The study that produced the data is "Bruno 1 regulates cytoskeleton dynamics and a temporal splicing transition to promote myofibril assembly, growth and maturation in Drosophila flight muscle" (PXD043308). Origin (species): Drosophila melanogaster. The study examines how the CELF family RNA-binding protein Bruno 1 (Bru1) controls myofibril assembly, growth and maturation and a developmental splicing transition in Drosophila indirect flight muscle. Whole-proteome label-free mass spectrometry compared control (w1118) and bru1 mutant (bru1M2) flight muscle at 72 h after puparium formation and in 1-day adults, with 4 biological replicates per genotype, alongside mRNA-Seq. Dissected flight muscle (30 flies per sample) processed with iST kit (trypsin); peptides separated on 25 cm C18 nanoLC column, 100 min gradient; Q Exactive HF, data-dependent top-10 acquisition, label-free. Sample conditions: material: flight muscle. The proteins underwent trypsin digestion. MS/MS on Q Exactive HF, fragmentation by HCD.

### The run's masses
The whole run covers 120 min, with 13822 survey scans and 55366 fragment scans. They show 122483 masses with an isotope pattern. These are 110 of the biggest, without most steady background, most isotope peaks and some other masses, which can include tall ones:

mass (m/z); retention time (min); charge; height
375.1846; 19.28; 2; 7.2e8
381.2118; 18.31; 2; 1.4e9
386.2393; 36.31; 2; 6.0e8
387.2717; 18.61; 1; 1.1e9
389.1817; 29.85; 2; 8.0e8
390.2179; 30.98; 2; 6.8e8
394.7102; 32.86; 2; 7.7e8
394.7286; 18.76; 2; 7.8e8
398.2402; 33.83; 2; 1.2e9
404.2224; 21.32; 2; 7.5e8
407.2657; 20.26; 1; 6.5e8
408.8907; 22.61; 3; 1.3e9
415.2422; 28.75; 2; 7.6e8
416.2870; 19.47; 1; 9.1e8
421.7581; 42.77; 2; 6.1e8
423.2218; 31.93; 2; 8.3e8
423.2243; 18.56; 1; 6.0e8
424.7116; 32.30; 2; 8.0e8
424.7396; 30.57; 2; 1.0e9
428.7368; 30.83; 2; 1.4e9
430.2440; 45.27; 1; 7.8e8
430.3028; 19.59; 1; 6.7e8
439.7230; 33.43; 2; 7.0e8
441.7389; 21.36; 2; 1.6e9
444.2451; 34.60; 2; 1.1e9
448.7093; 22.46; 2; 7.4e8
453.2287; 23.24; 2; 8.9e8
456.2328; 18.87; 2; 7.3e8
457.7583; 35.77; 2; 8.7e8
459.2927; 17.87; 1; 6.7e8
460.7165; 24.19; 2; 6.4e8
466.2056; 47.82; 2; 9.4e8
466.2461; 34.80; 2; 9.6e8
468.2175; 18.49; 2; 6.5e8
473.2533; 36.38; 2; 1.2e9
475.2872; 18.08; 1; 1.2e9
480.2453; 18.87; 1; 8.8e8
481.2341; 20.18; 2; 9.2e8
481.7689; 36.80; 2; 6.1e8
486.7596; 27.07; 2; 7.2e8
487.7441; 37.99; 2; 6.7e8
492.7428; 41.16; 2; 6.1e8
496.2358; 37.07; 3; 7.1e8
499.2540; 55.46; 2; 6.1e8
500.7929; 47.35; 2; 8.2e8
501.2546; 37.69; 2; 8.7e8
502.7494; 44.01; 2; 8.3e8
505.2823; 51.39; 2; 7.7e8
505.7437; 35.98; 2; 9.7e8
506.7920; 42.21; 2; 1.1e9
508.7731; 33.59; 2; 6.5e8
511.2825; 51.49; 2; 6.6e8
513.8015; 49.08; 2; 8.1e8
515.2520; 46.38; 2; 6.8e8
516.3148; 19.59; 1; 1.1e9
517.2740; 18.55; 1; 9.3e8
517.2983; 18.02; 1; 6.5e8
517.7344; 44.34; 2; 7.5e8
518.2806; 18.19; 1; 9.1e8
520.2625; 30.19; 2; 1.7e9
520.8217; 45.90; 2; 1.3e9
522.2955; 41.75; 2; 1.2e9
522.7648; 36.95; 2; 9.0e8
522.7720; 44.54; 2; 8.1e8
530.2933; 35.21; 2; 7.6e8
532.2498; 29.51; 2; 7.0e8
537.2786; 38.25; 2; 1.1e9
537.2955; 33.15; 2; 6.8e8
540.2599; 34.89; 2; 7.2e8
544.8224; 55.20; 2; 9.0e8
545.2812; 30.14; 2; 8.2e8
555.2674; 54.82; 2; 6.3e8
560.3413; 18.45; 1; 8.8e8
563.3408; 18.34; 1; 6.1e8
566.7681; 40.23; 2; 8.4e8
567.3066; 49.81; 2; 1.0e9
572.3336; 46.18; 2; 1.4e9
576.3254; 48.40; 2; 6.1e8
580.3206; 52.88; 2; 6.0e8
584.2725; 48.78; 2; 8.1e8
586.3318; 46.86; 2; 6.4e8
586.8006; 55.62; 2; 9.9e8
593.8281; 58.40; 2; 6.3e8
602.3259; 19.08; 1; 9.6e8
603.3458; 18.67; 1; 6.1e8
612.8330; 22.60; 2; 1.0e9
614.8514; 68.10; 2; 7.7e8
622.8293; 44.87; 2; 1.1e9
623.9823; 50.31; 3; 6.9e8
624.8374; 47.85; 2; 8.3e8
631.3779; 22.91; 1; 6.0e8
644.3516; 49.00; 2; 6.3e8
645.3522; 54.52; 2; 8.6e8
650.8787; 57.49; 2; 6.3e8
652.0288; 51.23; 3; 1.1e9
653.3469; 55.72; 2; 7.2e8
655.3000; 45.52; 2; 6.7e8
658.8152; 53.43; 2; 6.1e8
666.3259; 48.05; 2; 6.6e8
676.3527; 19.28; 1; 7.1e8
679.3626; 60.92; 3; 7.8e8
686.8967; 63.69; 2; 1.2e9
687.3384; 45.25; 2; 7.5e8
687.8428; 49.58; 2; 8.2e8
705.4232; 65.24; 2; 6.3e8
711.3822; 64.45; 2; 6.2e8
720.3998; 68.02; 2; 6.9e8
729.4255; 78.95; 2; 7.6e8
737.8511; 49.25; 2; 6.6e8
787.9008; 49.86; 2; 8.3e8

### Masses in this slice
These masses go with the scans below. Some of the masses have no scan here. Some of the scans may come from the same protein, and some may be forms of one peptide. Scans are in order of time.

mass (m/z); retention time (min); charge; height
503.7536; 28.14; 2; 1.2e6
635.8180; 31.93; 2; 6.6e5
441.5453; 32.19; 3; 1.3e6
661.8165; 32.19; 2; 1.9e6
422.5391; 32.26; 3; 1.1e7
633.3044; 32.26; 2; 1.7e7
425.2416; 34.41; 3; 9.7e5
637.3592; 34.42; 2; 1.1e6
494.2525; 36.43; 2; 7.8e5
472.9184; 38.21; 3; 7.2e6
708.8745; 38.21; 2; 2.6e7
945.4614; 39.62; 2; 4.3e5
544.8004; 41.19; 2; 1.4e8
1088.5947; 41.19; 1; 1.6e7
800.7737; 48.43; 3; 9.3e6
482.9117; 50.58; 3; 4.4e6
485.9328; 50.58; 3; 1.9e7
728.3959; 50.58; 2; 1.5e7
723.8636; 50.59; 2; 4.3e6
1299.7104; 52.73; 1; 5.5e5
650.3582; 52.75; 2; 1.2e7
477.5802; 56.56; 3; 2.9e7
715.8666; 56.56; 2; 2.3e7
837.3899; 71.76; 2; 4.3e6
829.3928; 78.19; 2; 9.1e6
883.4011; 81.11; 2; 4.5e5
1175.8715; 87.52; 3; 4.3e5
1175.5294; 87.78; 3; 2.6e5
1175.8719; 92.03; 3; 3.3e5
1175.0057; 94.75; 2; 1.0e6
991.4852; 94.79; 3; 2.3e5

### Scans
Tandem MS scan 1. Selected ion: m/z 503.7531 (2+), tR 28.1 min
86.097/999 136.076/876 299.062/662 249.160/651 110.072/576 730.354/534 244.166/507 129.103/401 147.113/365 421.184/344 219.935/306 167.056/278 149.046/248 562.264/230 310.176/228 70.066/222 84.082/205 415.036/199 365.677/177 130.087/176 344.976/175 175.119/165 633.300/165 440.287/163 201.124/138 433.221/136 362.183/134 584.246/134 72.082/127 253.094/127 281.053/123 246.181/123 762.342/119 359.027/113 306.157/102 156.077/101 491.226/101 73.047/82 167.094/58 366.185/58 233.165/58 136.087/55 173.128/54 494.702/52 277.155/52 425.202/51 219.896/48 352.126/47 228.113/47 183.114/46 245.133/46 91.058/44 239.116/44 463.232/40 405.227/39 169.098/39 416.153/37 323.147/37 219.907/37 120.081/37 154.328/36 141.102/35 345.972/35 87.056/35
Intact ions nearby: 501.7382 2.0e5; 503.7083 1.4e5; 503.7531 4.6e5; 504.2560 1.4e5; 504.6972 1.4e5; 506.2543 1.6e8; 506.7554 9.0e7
Rank 1: IYPAHDYK (prob. 99%)
Interpreted peaks: 70.066 imm. P, 84.082 imm. K-NH3, 86.097 imm. L/I, 110.072 imm. H, 129.103 y1-H2O, 130.087 y1-NH3, 136.076 imm. Y, 141.102 int PA-CO, 147.113 y1, 169.098 int PA, 249.160 a2, 253.094 int HD, 277.155 b2, 306.157 int PAH, 310.176 y2, 365.677 y6^2, 421.184 int PAHD, 425.202 y3, 562.264 y4, 584.246 int PAHDY, 633.300 y5, 730.354 y6

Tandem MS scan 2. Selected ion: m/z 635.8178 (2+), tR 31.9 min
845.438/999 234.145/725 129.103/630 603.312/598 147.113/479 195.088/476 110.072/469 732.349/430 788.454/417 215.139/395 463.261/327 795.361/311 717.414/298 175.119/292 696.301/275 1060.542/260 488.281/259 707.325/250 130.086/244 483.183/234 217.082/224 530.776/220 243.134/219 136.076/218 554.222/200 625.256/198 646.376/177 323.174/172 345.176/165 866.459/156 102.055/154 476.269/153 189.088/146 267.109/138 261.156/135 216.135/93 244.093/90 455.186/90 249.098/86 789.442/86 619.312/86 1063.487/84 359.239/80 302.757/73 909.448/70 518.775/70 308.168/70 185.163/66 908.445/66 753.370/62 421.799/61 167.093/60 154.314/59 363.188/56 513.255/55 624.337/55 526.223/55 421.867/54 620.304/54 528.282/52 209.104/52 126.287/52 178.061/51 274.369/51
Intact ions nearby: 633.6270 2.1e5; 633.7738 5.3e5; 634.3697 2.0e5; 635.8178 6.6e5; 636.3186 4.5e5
Rank 1: SEEHAAAVLESK (prob. 99%)
Interpreted peaks: 102.055 imm. E, 110.072 imm. H, 129.103 y1-H2O, 130.086 y1-NH3, 147.113 y1, 189.088 a2, 209.104 int HA, 215.139 int LE-CO, 216.135 y2-H2O, 217.082 b2, 234.145 y2, 243.134 int LE, 249.098 int EH-H2O, 267.109 int EH, 345.176 y3-H2O, 363.188 y3, 455.186 a4, 463.261 y9^2, 476.269 y4, 483.183 b4, 518.775 y10-H2O^2, 526.223 a5, 554.222 b5, 625.256 b6, 646.376 y6, 696.301 b7, 717.414 y7, 788.454 y8, 795.361 b8, 908.445 b9, 909.448 b9 13C

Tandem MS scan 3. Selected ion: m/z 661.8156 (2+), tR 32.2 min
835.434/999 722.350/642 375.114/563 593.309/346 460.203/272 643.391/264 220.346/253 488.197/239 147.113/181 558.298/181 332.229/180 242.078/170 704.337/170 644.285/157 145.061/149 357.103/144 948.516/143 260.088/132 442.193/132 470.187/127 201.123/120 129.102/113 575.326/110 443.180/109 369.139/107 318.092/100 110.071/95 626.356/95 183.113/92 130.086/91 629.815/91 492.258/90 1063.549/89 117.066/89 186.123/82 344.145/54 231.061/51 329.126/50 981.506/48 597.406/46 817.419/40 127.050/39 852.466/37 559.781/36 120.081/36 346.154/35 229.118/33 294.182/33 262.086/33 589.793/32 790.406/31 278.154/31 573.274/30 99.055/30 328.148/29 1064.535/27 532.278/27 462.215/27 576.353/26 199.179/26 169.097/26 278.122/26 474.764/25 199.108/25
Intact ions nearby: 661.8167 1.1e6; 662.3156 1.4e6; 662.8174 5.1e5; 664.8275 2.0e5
Rank 1: GSDDILETC(+57.02)K(+57.02)K (prob. 90%)
Interpreted peaks: 117.066 a2, 127.050 b2-H2O, 129.102 y1-H2O, 130.086 y1-NH3, 145.061 b2, 147.113 y1, 201.123 int DI-CO, 229.118 int DI, 231.061 int DD, 242.078 b3-H2O, 260.088 b3, 262.086 int TC(+57.02), 318.092 int SDD, 332.229 y2, 344.145 int DDI, 346.154 int C(+57.02)K(+57.02), 357.103 b4-H2O, 375.114 b4, 460.203 a5, 470.187 b5-H2O, 474.764 y7^2, 488.197 b5, 492.258 y3, 532.278 y8^2, 589.793 y9^2, 593.309 y4, 704.337 y5-H2O, 722.350 y5, 817.419 y6-H2O, 835.434 y6, 948.516 y7, 1063.549 y8

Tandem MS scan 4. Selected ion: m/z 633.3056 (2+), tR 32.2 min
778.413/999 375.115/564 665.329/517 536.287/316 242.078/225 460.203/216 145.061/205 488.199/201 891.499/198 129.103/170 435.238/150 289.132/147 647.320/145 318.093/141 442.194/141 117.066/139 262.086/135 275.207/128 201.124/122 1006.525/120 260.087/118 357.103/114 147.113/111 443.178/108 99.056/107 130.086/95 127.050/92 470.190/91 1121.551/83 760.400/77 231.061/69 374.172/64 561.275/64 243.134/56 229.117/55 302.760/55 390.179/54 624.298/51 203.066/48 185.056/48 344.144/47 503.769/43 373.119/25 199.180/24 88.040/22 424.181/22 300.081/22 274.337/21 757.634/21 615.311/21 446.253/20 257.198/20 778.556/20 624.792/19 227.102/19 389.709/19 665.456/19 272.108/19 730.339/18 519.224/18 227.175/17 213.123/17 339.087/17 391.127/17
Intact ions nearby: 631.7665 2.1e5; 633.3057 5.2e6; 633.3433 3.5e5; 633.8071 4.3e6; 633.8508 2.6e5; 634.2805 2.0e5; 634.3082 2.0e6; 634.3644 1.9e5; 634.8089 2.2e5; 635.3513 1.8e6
Compared with scan 3, this peptide measures about 57.02 Da lighter. The peaks in common include scan 3's b2, b3, b4, b5 and y1. Shifted by that mass: that scan's y2 to 275.207, y3 to 435.238, y4 to 536.287, y5 to 665.329, y6 to 778.413.
Rank 1: GSDDILETC(+57.02)KK (prob. 99%)
Interpreted peaks: 88.040 imm. D, 117.066 a2, 127.050 b2-H2O, 129.103 y1-H2O, 130.086 y1-NH3, 145.061 b2, 147.113 y1, 185.056 int SD-H2O, 199.180 int IL-CO, 201.124 int DI-CO, 203.066 int SD, 227.175 int IL, 229.117 int DI, 231.061 int DD, 242.078 b3-H2O, 243.134 int LE, 257.198 y2-H2O, 260.087 b3, 262.086 int TC(+57.02), 275.207 y2, 289.132 int C(+57.02)K, 300.081 int SDD-H2O, 318.093 int SDD, 344.144 int DDI, 357.103 b4-H2O, 373.119 int ETC(+57.02)-H2O, 375.115 b4, 389.709 y6^2, 390.179 int TC(+57.02)K, 391.127 int ETC(+57.02), 435.238 y3, 446.253 y7^2, 460.203 a5, 470.190 b5-H2O, 488.199 b5, 503.769 y8^2, 519.224 int ETC(+57.02)K, 536.287 y4, 561.275 y9^2, 624.298 precursor-H2O^2, 624.792 precursor-NH3^2, 647.320 y5-H2O, 665.329 y5, 760.400 y6-H2O, 778.413 y6, 891.499 y7, 1006.525 y8, 1121.551 y9

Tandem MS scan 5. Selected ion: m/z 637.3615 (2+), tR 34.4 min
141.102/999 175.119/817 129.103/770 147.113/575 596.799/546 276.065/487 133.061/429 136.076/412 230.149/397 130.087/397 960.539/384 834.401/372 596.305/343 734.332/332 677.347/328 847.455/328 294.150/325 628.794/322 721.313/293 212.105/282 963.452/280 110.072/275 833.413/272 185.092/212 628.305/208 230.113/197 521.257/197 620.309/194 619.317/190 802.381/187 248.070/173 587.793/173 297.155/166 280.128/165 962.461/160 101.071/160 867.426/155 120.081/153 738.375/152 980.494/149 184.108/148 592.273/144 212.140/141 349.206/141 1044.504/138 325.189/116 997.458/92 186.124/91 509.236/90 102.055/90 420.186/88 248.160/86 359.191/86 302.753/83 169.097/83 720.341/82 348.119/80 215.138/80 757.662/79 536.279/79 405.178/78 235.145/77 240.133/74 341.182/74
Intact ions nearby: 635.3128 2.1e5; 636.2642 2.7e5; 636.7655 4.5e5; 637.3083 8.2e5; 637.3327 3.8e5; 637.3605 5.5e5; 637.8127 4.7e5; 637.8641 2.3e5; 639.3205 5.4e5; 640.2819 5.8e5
Rank 1: K(+57.02)QLGIGVGDTTK (prob. 85%); (+57.02)-KQLGIGVGDTTK (prob. 5%)
Same sequence; the site is what is uncertain.
Interpreted peaks (top candidate): 101.071 imm. Q, 129.103 y1-H2O, 130.087 y1-NH3, 147.113 y1, 230.149 y2-H2O, 248.160 y2, 297.155 b2-NH3, 349.206 y3, 521.257 y5, 677.347 y7, 847.455 y9, 960.539 y10

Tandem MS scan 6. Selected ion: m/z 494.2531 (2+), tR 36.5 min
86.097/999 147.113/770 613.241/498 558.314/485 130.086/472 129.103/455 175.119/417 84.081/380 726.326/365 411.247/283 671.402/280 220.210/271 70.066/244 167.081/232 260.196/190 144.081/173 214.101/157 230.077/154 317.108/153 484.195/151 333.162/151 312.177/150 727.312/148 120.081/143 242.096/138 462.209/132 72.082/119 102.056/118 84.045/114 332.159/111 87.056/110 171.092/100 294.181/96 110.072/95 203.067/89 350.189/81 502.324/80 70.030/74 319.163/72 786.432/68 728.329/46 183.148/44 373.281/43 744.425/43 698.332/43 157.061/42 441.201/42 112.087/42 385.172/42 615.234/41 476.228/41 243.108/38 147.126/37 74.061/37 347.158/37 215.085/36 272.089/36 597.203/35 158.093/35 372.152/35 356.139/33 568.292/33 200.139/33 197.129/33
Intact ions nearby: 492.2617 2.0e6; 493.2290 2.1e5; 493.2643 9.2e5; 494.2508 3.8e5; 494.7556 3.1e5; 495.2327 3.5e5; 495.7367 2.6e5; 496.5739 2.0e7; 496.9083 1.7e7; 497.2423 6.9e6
Rank 1: SDNLFVHR (prob. 99%)
Interpreted peaks: 72.082 imm. V, 86.097 imm. L/I, 87.056 imm. N, 110.072 imm. H, 112.087 imm. R-NH3, 120.081 imm. F, 158.093 y1-NH3, 175.119 y1, 203.067 b2, 312.177 y2, 317.108 b3, 411.247 y3, 558.314 y4, 671.402 y5

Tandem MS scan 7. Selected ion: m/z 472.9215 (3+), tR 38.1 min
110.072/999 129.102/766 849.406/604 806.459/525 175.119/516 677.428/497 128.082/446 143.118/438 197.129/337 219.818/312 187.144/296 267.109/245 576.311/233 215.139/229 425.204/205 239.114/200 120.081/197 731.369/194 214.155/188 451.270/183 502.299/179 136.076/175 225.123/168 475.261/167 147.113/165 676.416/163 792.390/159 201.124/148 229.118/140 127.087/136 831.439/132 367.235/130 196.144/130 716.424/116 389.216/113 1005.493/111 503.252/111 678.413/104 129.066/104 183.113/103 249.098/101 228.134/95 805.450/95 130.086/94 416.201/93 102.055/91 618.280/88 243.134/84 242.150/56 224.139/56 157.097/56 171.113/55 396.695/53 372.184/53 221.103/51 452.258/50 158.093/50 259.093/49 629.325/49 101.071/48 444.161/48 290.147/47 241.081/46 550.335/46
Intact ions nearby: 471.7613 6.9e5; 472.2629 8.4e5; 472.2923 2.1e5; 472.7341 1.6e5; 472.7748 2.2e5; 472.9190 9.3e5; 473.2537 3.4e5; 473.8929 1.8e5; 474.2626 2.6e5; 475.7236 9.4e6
Rank 1: QLGIGVGDTTK(+57.02)DR (prob. 90%)
Interpreted peaks: 101.071 a1, 158.093 y1-NH3, 175.119 y1, 214.155 a2, 224.139 b2-H2O, 225.123 b2-NH3, 228.134 int GIG, 242.150 b2, 290.147 y2, 396.695 y6^2, 416.201 y7-H2O^2, 425.204 y7^2, 451.270 b5-H2O, 452.258 b5-NH3, 475.261 y3, 503.252 y9^2, 550.335 b6-H2O, 576.311 y4, 792.390 y6, 849.406 y7, 1005.493 y9

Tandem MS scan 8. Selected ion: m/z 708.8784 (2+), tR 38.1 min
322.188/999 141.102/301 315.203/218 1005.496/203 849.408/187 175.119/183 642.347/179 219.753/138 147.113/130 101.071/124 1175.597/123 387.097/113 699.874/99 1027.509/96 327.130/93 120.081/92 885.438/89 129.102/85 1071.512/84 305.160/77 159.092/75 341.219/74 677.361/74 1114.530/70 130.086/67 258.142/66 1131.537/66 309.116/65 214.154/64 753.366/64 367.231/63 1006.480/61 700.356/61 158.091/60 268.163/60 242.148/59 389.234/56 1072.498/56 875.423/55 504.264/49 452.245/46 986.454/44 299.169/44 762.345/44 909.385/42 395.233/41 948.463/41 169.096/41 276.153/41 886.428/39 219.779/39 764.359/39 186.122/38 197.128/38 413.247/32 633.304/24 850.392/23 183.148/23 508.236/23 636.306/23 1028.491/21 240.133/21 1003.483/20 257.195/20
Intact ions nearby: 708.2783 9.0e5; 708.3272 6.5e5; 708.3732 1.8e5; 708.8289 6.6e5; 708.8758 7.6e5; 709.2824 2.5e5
The same neutral mass as scan 7, in a different charge state and at about the same time. Recurring here: that scan's b2, y1, y7 and y9.
Rank 1: QLGIGVGDTTK(+57.02)DR (prob. 70%)
Interpreted peaks: 101.071 a1, 158.091 y1-NH3, 175.119 y1, 214.154 a2, 242.148 b2, 299.169 b3, 341.219 int LGIG, 395.233 b4-NH3, 452.245 b5-NH3, 677.361 y5, 699.874 precursor-H2O^2, 700.356 precursor-NH3^2, 849.408 y7, 948.463 y8, 1005.496 y9, 1175.597 y11

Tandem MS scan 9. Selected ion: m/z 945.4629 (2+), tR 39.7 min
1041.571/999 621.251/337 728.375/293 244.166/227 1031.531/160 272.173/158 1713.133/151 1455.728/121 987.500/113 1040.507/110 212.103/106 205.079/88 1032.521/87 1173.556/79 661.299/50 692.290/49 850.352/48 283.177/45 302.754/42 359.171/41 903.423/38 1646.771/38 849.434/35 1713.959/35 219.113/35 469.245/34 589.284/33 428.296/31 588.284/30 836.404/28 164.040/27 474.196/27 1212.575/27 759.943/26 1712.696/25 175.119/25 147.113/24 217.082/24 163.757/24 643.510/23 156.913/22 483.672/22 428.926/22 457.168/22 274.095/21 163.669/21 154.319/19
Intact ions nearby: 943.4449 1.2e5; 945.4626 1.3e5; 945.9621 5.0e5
Rank 1: FASEPK(+57.02)GEPTSLSEEPK (prob. 30%); FASEPKGE(+57.02)PTSLSEEPK (prob. 10%)
Same sequence; the site is what is uncertain.
Interpreted peaks (top candidate): 147.113 y1, 219.113 b2, 244.166 y2, 469.245 int EPK(+57.02)G, 589.284 y5, 728.375 y13^2, 836.404 y15^2, 903.423 b8, 987.500 y9, 1173.556 y11, 1455.728 y13, 1646.771 b15

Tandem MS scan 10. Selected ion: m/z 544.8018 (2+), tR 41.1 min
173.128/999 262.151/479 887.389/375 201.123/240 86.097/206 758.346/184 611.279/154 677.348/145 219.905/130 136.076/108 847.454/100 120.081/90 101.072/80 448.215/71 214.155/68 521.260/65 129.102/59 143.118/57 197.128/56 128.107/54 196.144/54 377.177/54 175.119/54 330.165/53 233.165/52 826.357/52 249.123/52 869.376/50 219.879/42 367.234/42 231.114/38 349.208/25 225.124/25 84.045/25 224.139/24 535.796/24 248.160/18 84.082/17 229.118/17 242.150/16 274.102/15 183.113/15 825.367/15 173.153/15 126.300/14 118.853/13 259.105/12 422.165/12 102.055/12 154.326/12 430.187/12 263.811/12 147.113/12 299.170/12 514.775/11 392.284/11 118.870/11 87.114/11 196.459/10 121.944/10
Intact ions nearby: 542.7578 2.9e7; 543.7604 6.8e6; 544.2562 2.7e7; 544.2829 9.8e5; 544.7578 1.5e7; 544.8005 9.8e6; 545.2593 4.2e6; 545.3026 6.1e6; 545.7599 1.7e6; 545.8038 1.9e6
Compared with scan 5, the neutral mass is about 185.12 Da lighter. Shared peaks include scan 5's y1, y2, y3, y5, y7 and y9.
Rank 1: QLGIGVGDTTK (prob. 99%)
Interpreted peaks: 84.045 imm. Q-NH3, 84.082 imm. K-NH3, 86.097 imm. L/I, 101.072 a1, 129.102 y1-H2O, 147.113 y1, 214.155 a2, 224.139 b2-H2O, 225.124 b2-NH3, 242.150 b2, 248.160 y2, 299.170 b3, 349.208 y3, 521.260 y5, 535.796 precursor-H2O^2, 677.348 y7, 847.454 y9

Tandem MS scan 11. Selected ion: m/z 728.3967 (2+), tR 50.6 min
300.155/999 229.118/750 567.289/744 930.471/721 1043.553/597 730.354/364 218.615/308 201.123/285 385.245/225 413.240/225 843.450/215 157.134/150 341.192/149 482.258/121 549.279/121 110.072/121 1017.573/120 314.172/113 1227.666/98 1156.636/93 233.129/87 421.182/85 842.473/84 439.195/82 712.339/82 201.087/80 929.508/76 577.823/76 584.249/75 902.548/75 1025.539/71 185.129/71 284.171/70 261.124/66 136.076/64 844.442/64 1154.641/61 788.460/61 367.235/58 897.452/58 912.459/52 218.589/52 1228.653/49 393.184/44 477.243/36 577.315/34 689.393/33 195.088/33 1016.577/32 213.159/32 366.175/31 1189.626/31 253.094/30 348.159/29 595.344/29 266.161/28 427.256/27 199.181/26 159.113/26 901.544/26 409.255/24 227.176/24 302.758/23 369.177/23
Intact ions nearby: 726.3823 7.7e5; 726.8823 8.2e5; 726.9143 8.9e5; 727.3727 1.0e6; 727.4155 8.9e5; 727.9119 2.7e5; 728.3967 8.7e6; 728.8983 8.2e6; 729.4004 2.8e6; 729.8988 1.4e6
Rank 1: VEAILSIYPEGHK (prob. 99%)
Interpreted peaks: 110.072 imm. H, 136.076 imm. Y, 157.134 int AI-CO, 185.129 int AI, 195.088 int GH, 199.181 int IL-CO, 201.087 int EA, 201.123 a2, 227.176 int IL, 229.118 b2, 233.129 int YP-CO, 261.124 int YP, 266.161 y2-H2O, 284.171 y2, 300.155 b3, 314.172 int EAI, 341.192 y3, 385.245 a4, 413.240 b4, 421.182 int PEGH, 427.256 int EAIL, 549.279 y5-H2O, 567.289 y5, 595.344 b6-H2O, 712.339 y6-H2O, 730.354 y6, 912.459 y8-H2O, 930.471 y8, 1025.539 y9-H2O, 1043.553 y9, 1156.636 y10, 1227.666 y11
Probably co-isolated: SVIHDIVLVGGSTR, 2+, precursor 726.91. Ions: 477.243 y5, 689.393 y7, 788.460 y8, 901.544 y9, 1016.577 y10

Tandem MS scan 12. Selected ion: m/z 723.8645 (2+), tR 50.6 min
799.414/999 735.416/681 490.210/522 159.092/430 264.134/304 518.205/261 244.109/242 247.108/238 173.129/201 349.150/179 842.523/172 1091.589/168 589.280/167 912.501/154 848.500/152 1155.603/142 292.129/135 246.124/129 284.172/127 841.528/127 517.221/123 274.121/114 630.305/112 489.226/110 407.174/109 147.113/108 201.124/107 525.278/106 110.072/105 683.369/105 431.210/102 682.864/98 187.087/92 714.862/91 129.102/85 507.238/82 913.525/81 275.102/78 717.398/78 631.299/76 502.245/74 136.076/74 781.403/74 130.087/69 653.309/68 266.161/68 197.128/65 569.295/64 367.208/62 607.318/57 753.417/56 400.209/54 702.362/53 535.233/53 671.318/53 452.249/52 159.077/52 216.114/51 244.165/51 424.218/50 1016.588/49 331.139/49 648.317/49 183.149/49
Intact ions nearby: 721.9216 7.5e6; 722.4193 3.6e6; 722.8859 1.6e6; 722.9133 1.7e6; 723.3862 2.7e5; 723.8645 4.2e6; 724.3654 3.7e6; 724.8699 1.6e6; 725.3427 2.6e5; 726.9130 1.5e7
Rank 1: QYGWLPISAM(+15.99)HK (prob. 99%)
Interpreted peaks: 110.072 imm. H, 129.102 y1-H2O, 130.087 y1-NH3, 136.076 imm. Y, 147.113 y1, 159.077 int SA, 159.092 imm. W, 173.129 int IS-CO, 201.124 int IS, 216.114 int GW-CO, 244.109 int GW, 264.134 a2, 266.161 y2-H2O, 274.121 b2-H2O, 275.102 b2-NH3, 284.172 y2, 292.129 b2, 331.139 b3-H2O, 349.150 b3, 367.208 y3-CH4SO, 400.209 y7^2, 407.174 int YGW, 431.210 y3, 502.245 y4, 507.238 a4, 517.221 b4-H2O, 518.205 b4-NH3, 525.278 y5-CH4SO, 535.233 b4, 569.295 y10-H2O^2, 589.280 y5, 630.305 b5-H2O, 631.299 b5-NH3, 648.317 b5, 653.309 int PISAM(+15.99)H, 702.362 y6, 714.862 precursor-H2O^2, 735.416 y7-CH4SO, 781.403 y7-H2O, 799.414 y7, 848.500 y8-CH4SO, 912.501 y8, 1155.603 y10

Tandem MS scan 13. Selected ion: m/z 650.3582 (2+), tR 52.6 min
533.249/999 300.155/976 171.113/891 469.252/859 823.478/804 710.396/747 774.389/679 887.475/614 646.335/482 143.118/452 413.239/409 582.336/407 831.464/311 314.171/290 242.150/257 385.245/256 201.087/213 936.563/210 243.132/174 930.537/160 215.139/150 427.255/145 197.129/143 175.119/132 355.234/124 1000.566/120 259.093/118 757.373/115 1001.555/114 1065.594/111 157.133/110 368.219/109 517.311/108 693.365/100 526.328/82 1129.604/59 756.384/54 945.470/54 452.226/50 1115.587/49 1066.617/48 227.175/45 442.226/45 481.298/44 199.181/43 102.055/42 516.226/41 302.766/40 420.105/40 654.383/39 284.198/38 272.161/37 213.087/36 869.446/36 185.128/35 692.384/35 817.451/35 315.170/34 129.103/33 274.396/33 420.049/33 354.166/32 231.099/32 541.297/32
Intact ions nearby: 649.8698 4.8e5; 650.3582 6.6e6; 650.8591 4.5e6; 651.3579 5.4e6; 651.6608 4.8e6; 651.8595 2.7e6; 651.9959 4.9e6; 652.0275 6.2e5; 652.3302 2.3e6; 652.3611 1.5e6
Rank 1: VAEILQLPNM(+15.99)R (prob. 99%)
Interpreted peaks: 102.055 imm. E, 143.118 a2, 171.113 b2, 175.119 y1, 199.181 int IL-CO, 201.087 int AE, 215.139 int EI-CO, 227.175 int IL, 242.150 int LQ, 243.132 int EI, 272.161 a3, 300.155 b3, 314.171 int AEI, 355.234 int ILQ, 385.245 a4, 413.239 b4, 427.255 int AEIL, 469.252 y4-CH4SO, 516.226 y4-NH3, 526.328 b5, 533.249 y4, 582.336 y5-CH4SO, 646.335 y5, 654.383 b6, 710.396 y6-CH4SO, 757.373 y6-NH3, 774.389 y6, 823.478 y7-CH4SO, 887.475 y7, 936.563 y8-CH4SO, 1000.566 y8, 1129.604 y9

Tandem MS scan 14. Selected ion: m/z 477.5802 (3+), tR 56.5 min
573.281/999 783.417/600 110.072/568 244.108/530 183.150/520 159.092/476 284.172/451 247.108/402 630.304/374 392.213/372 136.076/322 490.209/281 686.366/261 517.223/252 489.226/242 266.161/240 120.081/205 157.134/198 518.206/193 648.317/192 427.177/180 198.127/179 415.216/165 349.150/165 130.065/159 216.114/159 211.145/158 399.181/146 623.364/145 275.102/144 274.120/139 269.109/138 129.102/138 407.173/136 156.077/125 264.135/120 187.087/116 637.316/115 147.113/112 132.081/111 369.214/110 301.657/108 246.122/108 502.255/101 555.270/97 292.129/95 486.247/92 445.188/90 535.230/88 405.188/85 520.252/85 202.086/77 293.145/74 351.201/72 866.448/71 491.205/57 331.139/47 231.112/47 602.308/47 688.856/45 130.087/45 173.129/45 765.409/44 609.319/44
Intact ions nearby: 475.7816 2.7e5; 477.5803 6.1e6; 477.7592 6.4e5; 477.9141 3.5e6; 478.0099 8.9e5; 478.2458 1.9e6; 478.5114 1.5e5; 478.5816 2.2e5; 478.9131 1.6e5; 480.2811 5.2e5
Relative to scan 12, this peptide measures about 16.00 Da lighter. The peaks in common include scan 12's b2, b3, b4, b5, y1 and y2. Shifted by that mass: that scan's y3 to 415.216, y4 to 486.247, y5 to 573.281, y6 to 686.366, y7 to 783.417.
Rank 1: QYGWLPISAMHK (prob. 99%)
Interpreted peaks: 110.072 imm. H, 129.102 y1-H2O, 130.087 y1-NH3, 136.076 imm. Y, 147.113 y1, 159.092 imm. W, 183.150 int LP-CO, 211.145 int LP, 216.114 int GW-CO, 244.108 int GW, 264.135 a2, 266.161 y2-H2O, 269.109 int MH, 274.120 b2-H2O, 275.102 b2-NH3, 284.172 y2, 292.129 b2, 331.139 b3-H2O, 349.150 b3, 369.214 int PISA, 392.213 y7^2, 407.173 int YGW, 415.216 y3, 427.177 int SAMH, 486.247 y4, 517.223 b4-H2O, 518.206 b4-NH3, 520.252 int YGWL, 535.230 b4, 555.270 y5-H2O, 573.281 y5, 630.304 b5-H2O, 637.316 int PISAMH, 648.317 b5, 686.366 y6, 765.409 y7-H2O, 783.417 y7

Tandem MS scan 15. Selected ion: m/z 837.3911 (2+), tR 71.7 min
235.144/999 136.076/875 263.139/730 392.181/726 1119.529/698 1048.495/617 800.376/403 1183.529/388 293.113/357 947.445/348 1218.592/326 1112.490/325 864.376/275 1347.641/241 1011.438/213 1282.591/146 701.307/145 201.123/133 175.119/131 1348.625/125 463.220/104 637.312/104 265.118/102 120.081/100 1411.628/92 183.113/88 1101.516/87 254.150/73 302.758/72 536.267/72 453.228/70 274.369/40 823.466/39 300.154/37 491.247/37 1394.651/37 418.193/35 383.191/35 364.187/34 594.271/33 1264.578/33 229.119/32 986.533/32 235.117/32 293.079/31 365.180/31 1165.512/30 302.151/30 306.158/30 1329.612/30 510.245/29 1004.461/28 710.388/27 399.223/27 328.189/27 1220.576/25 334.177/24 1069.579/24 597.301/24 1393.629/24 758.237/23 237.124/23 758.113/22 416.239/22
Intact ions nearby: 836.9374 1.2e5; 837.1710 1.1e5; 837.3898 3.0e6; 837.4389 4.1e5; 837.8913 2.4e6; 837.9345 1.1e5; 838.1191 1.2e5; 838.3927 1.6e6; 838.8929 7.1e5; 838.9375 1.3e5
Rank 1: VYEVATFYTM(+15.99)FMR (prob. 99%)
Interpreted peaks: 120.081 imm. F, 136.076 imm. Y, 175.119 y1, 201.123 int EV-CO, 229.119 int EV, 235.144 a2, 237.124 int YT-CO, 263.139 b2, 265.118 int YT, 293.113 int YE, 300.154 int EVA, 306.158 y2, 364.187 a3, 392.181 b3, 453.228 y3, 463.220 int YEVA, 491.247 b4, 536.267 y4-CH4SO, 637.312 y5-CH4SO, 701.307 y5, 800.376 y6-CH4SO, 864.376 y6, 947.445 y7-CH4SO, 1011.438 y7, 1048.495 y8-CH4SO, 1112.490 y8, 1119.529 y9-CH4SO, 1165.512 y9-H2O, 1183.529 y9, 1218.592 y10-CH4SO, 1264.578 y10-H2O, 1282.591 y10, 1347.641 y11-CH4SO, 1393.629 y11-H2O, 1411.628 y11

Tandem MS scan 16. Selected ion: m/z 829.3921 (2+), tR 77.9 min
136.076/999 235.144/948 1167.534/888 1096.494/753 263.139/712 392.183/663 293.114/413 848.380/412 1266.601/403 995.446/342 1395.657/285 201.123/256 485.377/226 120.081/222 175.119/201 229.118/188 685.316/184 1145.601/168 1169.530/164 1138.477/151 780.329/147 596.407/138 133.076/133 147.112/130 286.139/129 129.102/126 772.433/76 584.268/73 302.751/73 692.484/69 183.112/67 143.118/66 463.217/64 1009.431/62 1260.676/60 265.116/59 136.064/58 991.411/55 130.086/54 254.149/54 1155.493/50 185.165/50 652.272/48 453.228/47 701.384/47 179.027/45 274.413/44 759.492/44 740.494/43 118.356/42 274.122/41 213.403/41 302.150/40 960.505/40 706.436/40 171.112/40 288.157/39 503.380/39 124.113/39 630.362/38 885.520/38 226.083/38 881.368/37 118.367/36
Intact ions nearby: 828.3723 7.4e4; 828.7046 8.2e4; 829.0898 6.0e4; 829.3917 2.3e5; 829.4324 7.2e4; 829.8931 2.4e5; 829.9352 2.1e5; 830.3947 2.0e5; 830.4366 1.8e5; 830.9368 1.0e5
Against scan 15, this peptide measures about 16.00 Da lighter. Shared peaks include scan 15's b2, b3, y1 and y3. Moved by the same mass: scan 15's y5 to 685.316, y6 to 848.380, y7 to 995.446, y8 to 1096.494, y9 to 1167.534.
Rank 1: VYEVATFYTMFMR (prob. 99%)
Interpreted peaks: 120.081 imm. F, 136.076 imm. Y, 143.118 int VA-CO, 171.112 int VA, 175.119 y1, 201.123 int EV-CO, 229.118 int EV, 235.144 a2, 263.139 b2, 265.116 int YT, 293.114 int YE, 392.183 b3, 453.228 y3, 463.217 int YEVA, 584.268 y4, 685.316 y5, 848.380 y6, 995.446 y7, 1096.494 y8, 1167.534 y9, 1266.601 y10

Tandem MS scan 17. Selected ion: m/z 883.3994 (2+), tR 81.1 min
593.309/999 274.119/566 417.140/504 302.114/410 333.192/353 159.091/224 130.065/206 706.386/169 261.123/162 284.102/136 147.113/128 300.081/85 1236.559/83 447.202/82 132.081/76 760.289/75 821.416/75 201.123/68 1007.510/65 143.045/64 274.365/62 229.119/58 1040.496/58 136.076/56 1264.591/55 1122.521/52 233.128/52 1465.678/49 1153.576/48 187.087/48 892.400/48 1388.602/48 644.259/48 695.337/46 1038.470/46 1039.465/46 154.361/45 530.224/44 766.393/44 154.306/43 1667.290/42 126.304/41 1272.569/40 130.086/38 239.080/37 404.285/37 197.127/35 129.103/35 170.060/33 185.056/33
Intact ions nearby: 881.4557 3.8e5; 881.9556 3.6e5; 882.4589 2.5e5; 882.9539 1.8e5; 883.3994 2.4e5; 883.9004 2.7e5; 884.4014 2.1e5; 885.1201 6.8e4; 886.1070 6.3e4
Rank 1: DWDLNDWDLPYWK (prob. 99%)
Interpreted peaks: 129.103 y1-H2O, 130.086 y1-NH3, 136.076 imm. Y, 147.113 y1, 159.091 imm. W, 201.123 int DL-CO, 229.119 int DL, 233.128 int PY-CO, 261.123 int PY, 274.119 a2, 284.102 b2-H2O, 302.114 b2, 333.192 y2, 417.140 b3, 447.202 int PYW, 530.224 b4, 593.309 y4, 644.259 b5, 706.386 y5, 821.416 y6, 1007.510 y7, 1122.521 y8, 1236.559 y9

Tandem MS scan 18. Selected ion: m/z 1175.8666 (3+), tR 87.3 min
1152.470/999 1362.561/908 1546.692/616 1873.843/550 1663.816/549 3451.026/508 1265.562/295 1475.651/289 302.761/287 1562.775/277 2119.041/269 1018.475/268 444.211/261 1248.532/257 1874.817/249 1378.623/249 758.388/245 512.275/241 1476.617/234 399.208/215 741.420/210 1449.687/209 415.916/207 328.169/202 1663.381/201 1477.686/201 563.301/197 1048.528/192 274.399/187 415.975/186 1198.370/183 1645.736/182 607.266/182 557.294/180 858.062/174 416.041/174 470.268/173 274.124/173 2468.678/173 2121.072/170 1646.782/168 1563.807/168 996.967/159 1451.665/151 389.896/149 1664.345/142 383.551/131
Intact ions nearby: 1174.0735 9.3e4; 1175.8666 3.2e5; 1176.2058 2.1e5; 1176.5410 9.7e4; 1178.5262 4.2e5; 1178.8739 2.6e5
Rank 1: FTISEVEC(+57.02)LGAC(+57.02)VNAPMVAINDDYYEDLTSK with an M+1 precursor (prob. 60%); FTISEVEC(+57.02)LGAC(+57.02)VN(+0.98)APMVAINDDYYEDLTSK (prob. 30%)
Deamidation and a 13C precursor both add about 1 Da.
Interpreted peaks (top candidate): 328.169 int PMV, 399.208 int APMV, 563.301 y5, 1018.475 y8, 1248.532 y10, 1362.561 y11, 1475.651 y12, 1546.692 y13, 1645.736 y14, 1873.843 y16

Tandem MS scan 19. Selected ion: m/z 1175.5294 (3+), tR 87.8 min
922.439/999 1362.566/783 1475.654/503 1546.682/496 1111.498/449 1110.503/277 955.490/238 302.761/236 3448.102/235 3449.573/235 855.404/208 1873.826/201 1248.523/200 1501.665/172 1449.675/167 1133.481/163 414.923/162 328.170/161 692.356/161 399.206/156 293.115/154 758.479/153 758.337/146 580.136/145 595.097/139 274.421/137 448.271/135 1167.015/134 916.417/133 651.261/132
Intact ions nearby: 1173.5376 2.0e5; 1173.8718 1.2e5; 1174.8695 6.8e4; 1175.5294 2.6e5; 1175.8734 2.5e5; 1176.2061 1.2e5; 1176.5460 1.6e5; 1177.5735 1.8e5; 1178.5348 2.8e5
Rank 1: FTISEVEC(+57.02)LGAC(+57.02)VNAPMVAINDDYYEDLTSK (prob. 90%)
Interpreted peaks: 328.170 int PMV, 399.206 int APMV, 448.271 y4, 692.356 y6, 855.404 y7, 1133.481 y9, 1248.523 y10, 1362.566 y11, 1475.654 y12, 1546.682 y13, 1873.826 y16

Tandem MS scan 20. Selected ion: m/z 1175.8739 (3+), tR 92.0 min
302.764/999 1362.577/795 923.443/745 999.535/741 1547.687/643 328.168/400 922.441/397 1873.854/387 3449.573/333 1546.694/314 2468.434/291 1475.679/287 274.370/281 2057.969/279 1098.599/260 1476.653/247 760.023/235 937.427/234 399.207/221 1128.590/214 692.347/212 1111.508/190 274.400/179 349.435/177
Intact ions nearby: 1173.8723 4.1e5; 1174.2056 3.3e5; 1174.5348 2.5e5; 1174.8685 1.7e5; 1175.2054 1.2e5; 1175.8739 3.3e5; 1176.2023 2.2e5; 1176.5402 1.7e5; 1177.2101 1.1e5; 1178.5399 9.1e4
Rank 1: FTISEVEC(+57.02)LGAC(+57.02)VNAPMVAINDDYYEDLTSK with an M+1 precursor (prob. 60%)
Interpreted peaks: 328.168 int PMV, 399.207 int APMV, 692.347 y6, 937.427 y16^2, 1362.577 y11, 1546.694 y13, 1547.687 y13 13C, 1873.854 y16

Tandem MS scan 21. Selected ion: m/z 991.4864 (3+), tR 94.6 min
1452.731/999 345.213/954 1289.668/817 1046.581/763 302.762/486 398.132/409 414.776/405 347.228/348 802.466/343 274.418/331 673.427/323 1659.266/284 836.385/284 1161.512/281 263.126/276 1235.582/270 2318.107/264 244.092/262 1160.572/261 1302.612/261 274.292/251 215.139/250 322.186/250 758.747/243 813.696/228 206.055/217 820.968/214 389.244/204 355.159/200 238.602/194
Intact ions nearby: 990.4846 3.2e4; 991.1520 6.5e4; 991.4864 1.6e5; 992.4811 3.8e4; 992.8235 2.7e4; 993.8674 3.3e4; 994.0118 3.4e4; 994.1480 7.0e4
Rank 1: no peptide assigned

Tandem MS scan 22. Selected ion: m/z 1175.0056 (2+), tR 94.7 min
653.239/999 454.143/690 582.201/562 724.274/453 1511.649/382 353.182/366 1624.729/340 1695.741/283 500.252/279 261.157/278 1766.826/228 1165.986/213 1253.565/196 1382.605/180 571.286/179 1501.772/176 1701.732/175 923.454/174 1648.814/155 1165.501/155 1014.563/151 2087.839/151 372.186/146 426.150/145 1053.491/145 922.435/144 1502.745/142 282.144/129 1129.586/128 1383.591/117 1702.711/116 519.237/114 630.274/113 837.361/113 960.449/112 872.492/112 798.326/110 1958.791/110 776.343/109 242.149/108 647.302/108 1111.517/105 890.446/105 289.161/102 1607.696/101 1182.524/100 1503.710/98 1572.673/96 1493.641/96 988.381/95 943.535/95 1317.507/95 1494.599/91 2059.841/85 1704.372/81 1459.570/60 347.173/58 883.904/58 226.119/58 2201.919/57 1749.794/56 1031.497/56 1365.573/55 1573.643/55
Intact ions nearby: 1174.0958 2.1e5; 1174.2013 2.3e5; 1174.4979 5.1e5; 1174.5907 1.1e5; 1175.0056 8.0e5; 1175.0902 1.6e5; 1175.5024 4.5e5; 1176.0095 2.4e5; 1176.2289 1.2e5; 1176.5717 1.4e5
Rank 1: none found

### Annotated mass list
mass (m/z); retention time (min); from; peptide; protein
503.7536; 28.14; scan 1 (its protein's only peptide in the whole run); IYPAHDYK; Persulfide dioxygenase ETHE1, mitochondrial (Q86PD3) (rests on one peptide)
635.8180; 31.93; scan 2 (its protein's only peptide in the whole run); SEEHAAAVLESK; LD45254p (Q9V9U3) (rests on one peptide)
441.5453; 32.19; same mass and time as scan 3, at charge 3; GSDDILETC(+57.02)K(+57.02)K; ND-24
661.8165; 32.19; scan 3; GSDDILETC(+57.02)K(+57.02)K; ND-24
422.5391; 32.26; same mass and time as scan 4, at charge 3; GSDDILETC(+57.02)KK; ND-24
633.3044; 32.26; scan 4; GSDDILETC(+57.02)KK; ND-24
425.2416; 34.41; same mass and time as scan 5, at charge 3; K(+57.02)QLGIGVGDTTK (site uncertain); ND-24
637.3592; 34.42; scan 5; K(+57.02)QLGIGVGDTTK (site uncertain); ND-24
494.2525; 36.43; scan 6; SDNLFVHR; ND-24
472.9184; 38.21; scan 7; QLGIGVGDTTK(+57.02)DR; ND-24
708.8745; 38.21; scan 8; QLGIGVGDTTK(+57.02)DR (uncertain); ND-24, if the peptide is right
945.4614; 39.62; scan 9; FASEPK(+57.02)GEPTSLSEEPK (only a guess); ND-24, if the peptide is right
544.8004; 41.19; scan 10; QLGIGVGDTTK; ND-24
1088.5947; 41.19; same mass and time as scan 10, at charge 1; QLGIGVGDTTK; ND-24
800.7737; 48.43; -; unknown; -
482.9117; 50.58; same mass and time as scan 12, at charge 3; QYGWLPISAM(+15.99)HK; ND-24
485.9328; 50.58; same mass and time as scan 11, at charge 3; VEAILSIYPEGHK; ND-24
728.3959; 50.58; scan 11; VEAILSIYPEGHK; ND-24
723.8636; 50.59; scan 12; QYGWLPISAM(+15.99)HK; ND-24
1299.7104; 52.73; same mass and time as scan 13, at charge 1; VAEILQLPNM(+15.99)R; ND-24
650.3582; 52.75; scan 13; VAEILQLPNM(+15.99)R; ND-24
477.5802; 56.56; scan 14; QYGWLPISAMHK; ND-24
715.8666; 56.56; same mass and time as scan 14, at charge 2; QYGWLPISAMHK; ND-24
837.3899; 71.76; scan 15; VYEVATFYTM(+15.99)FMR; ND-24
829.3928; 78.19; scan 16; VYEVATFYTMFMR; ND-24
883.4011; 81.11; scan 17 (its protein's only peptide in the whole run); DWDLNDWDLPYWK; CG7409 (Q9VSA9) (rests on one peptide)
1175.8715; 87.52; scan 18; FTISEVEC(+57.02)LGAC(+57.02)VNAPMVAINDDYYEDLTSK with an M+1 precursor (uncertain); ND-24
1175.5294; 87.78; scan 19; FTISEVEC(+57.02)LGAC(+57.02)VNAPMVAINDDYYEDLTSK; ND-24
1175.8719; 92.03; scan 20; FTISEVEC(+57.02)LGAC(+57.02)VNAPMVAINDDYYEDLTSK with an M+1 precursor (uncertain); ND-24, if the peptide is right
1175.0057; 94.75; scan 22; unknown; -
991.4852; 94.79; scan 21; unknown; -

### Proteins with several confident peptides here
- Scans 3, 4, 5, 6, 7, 10, 11, 12, 13, 14, 15, 16, 18 and 19: 10 peptides of GH08937p (ND-24, Q7JYN2). These scans cover residues 55-62, 83-95, 109-144, 164-187 and 189-219 of its 269 residues. Scans 8, 9 and 20 may belong here too.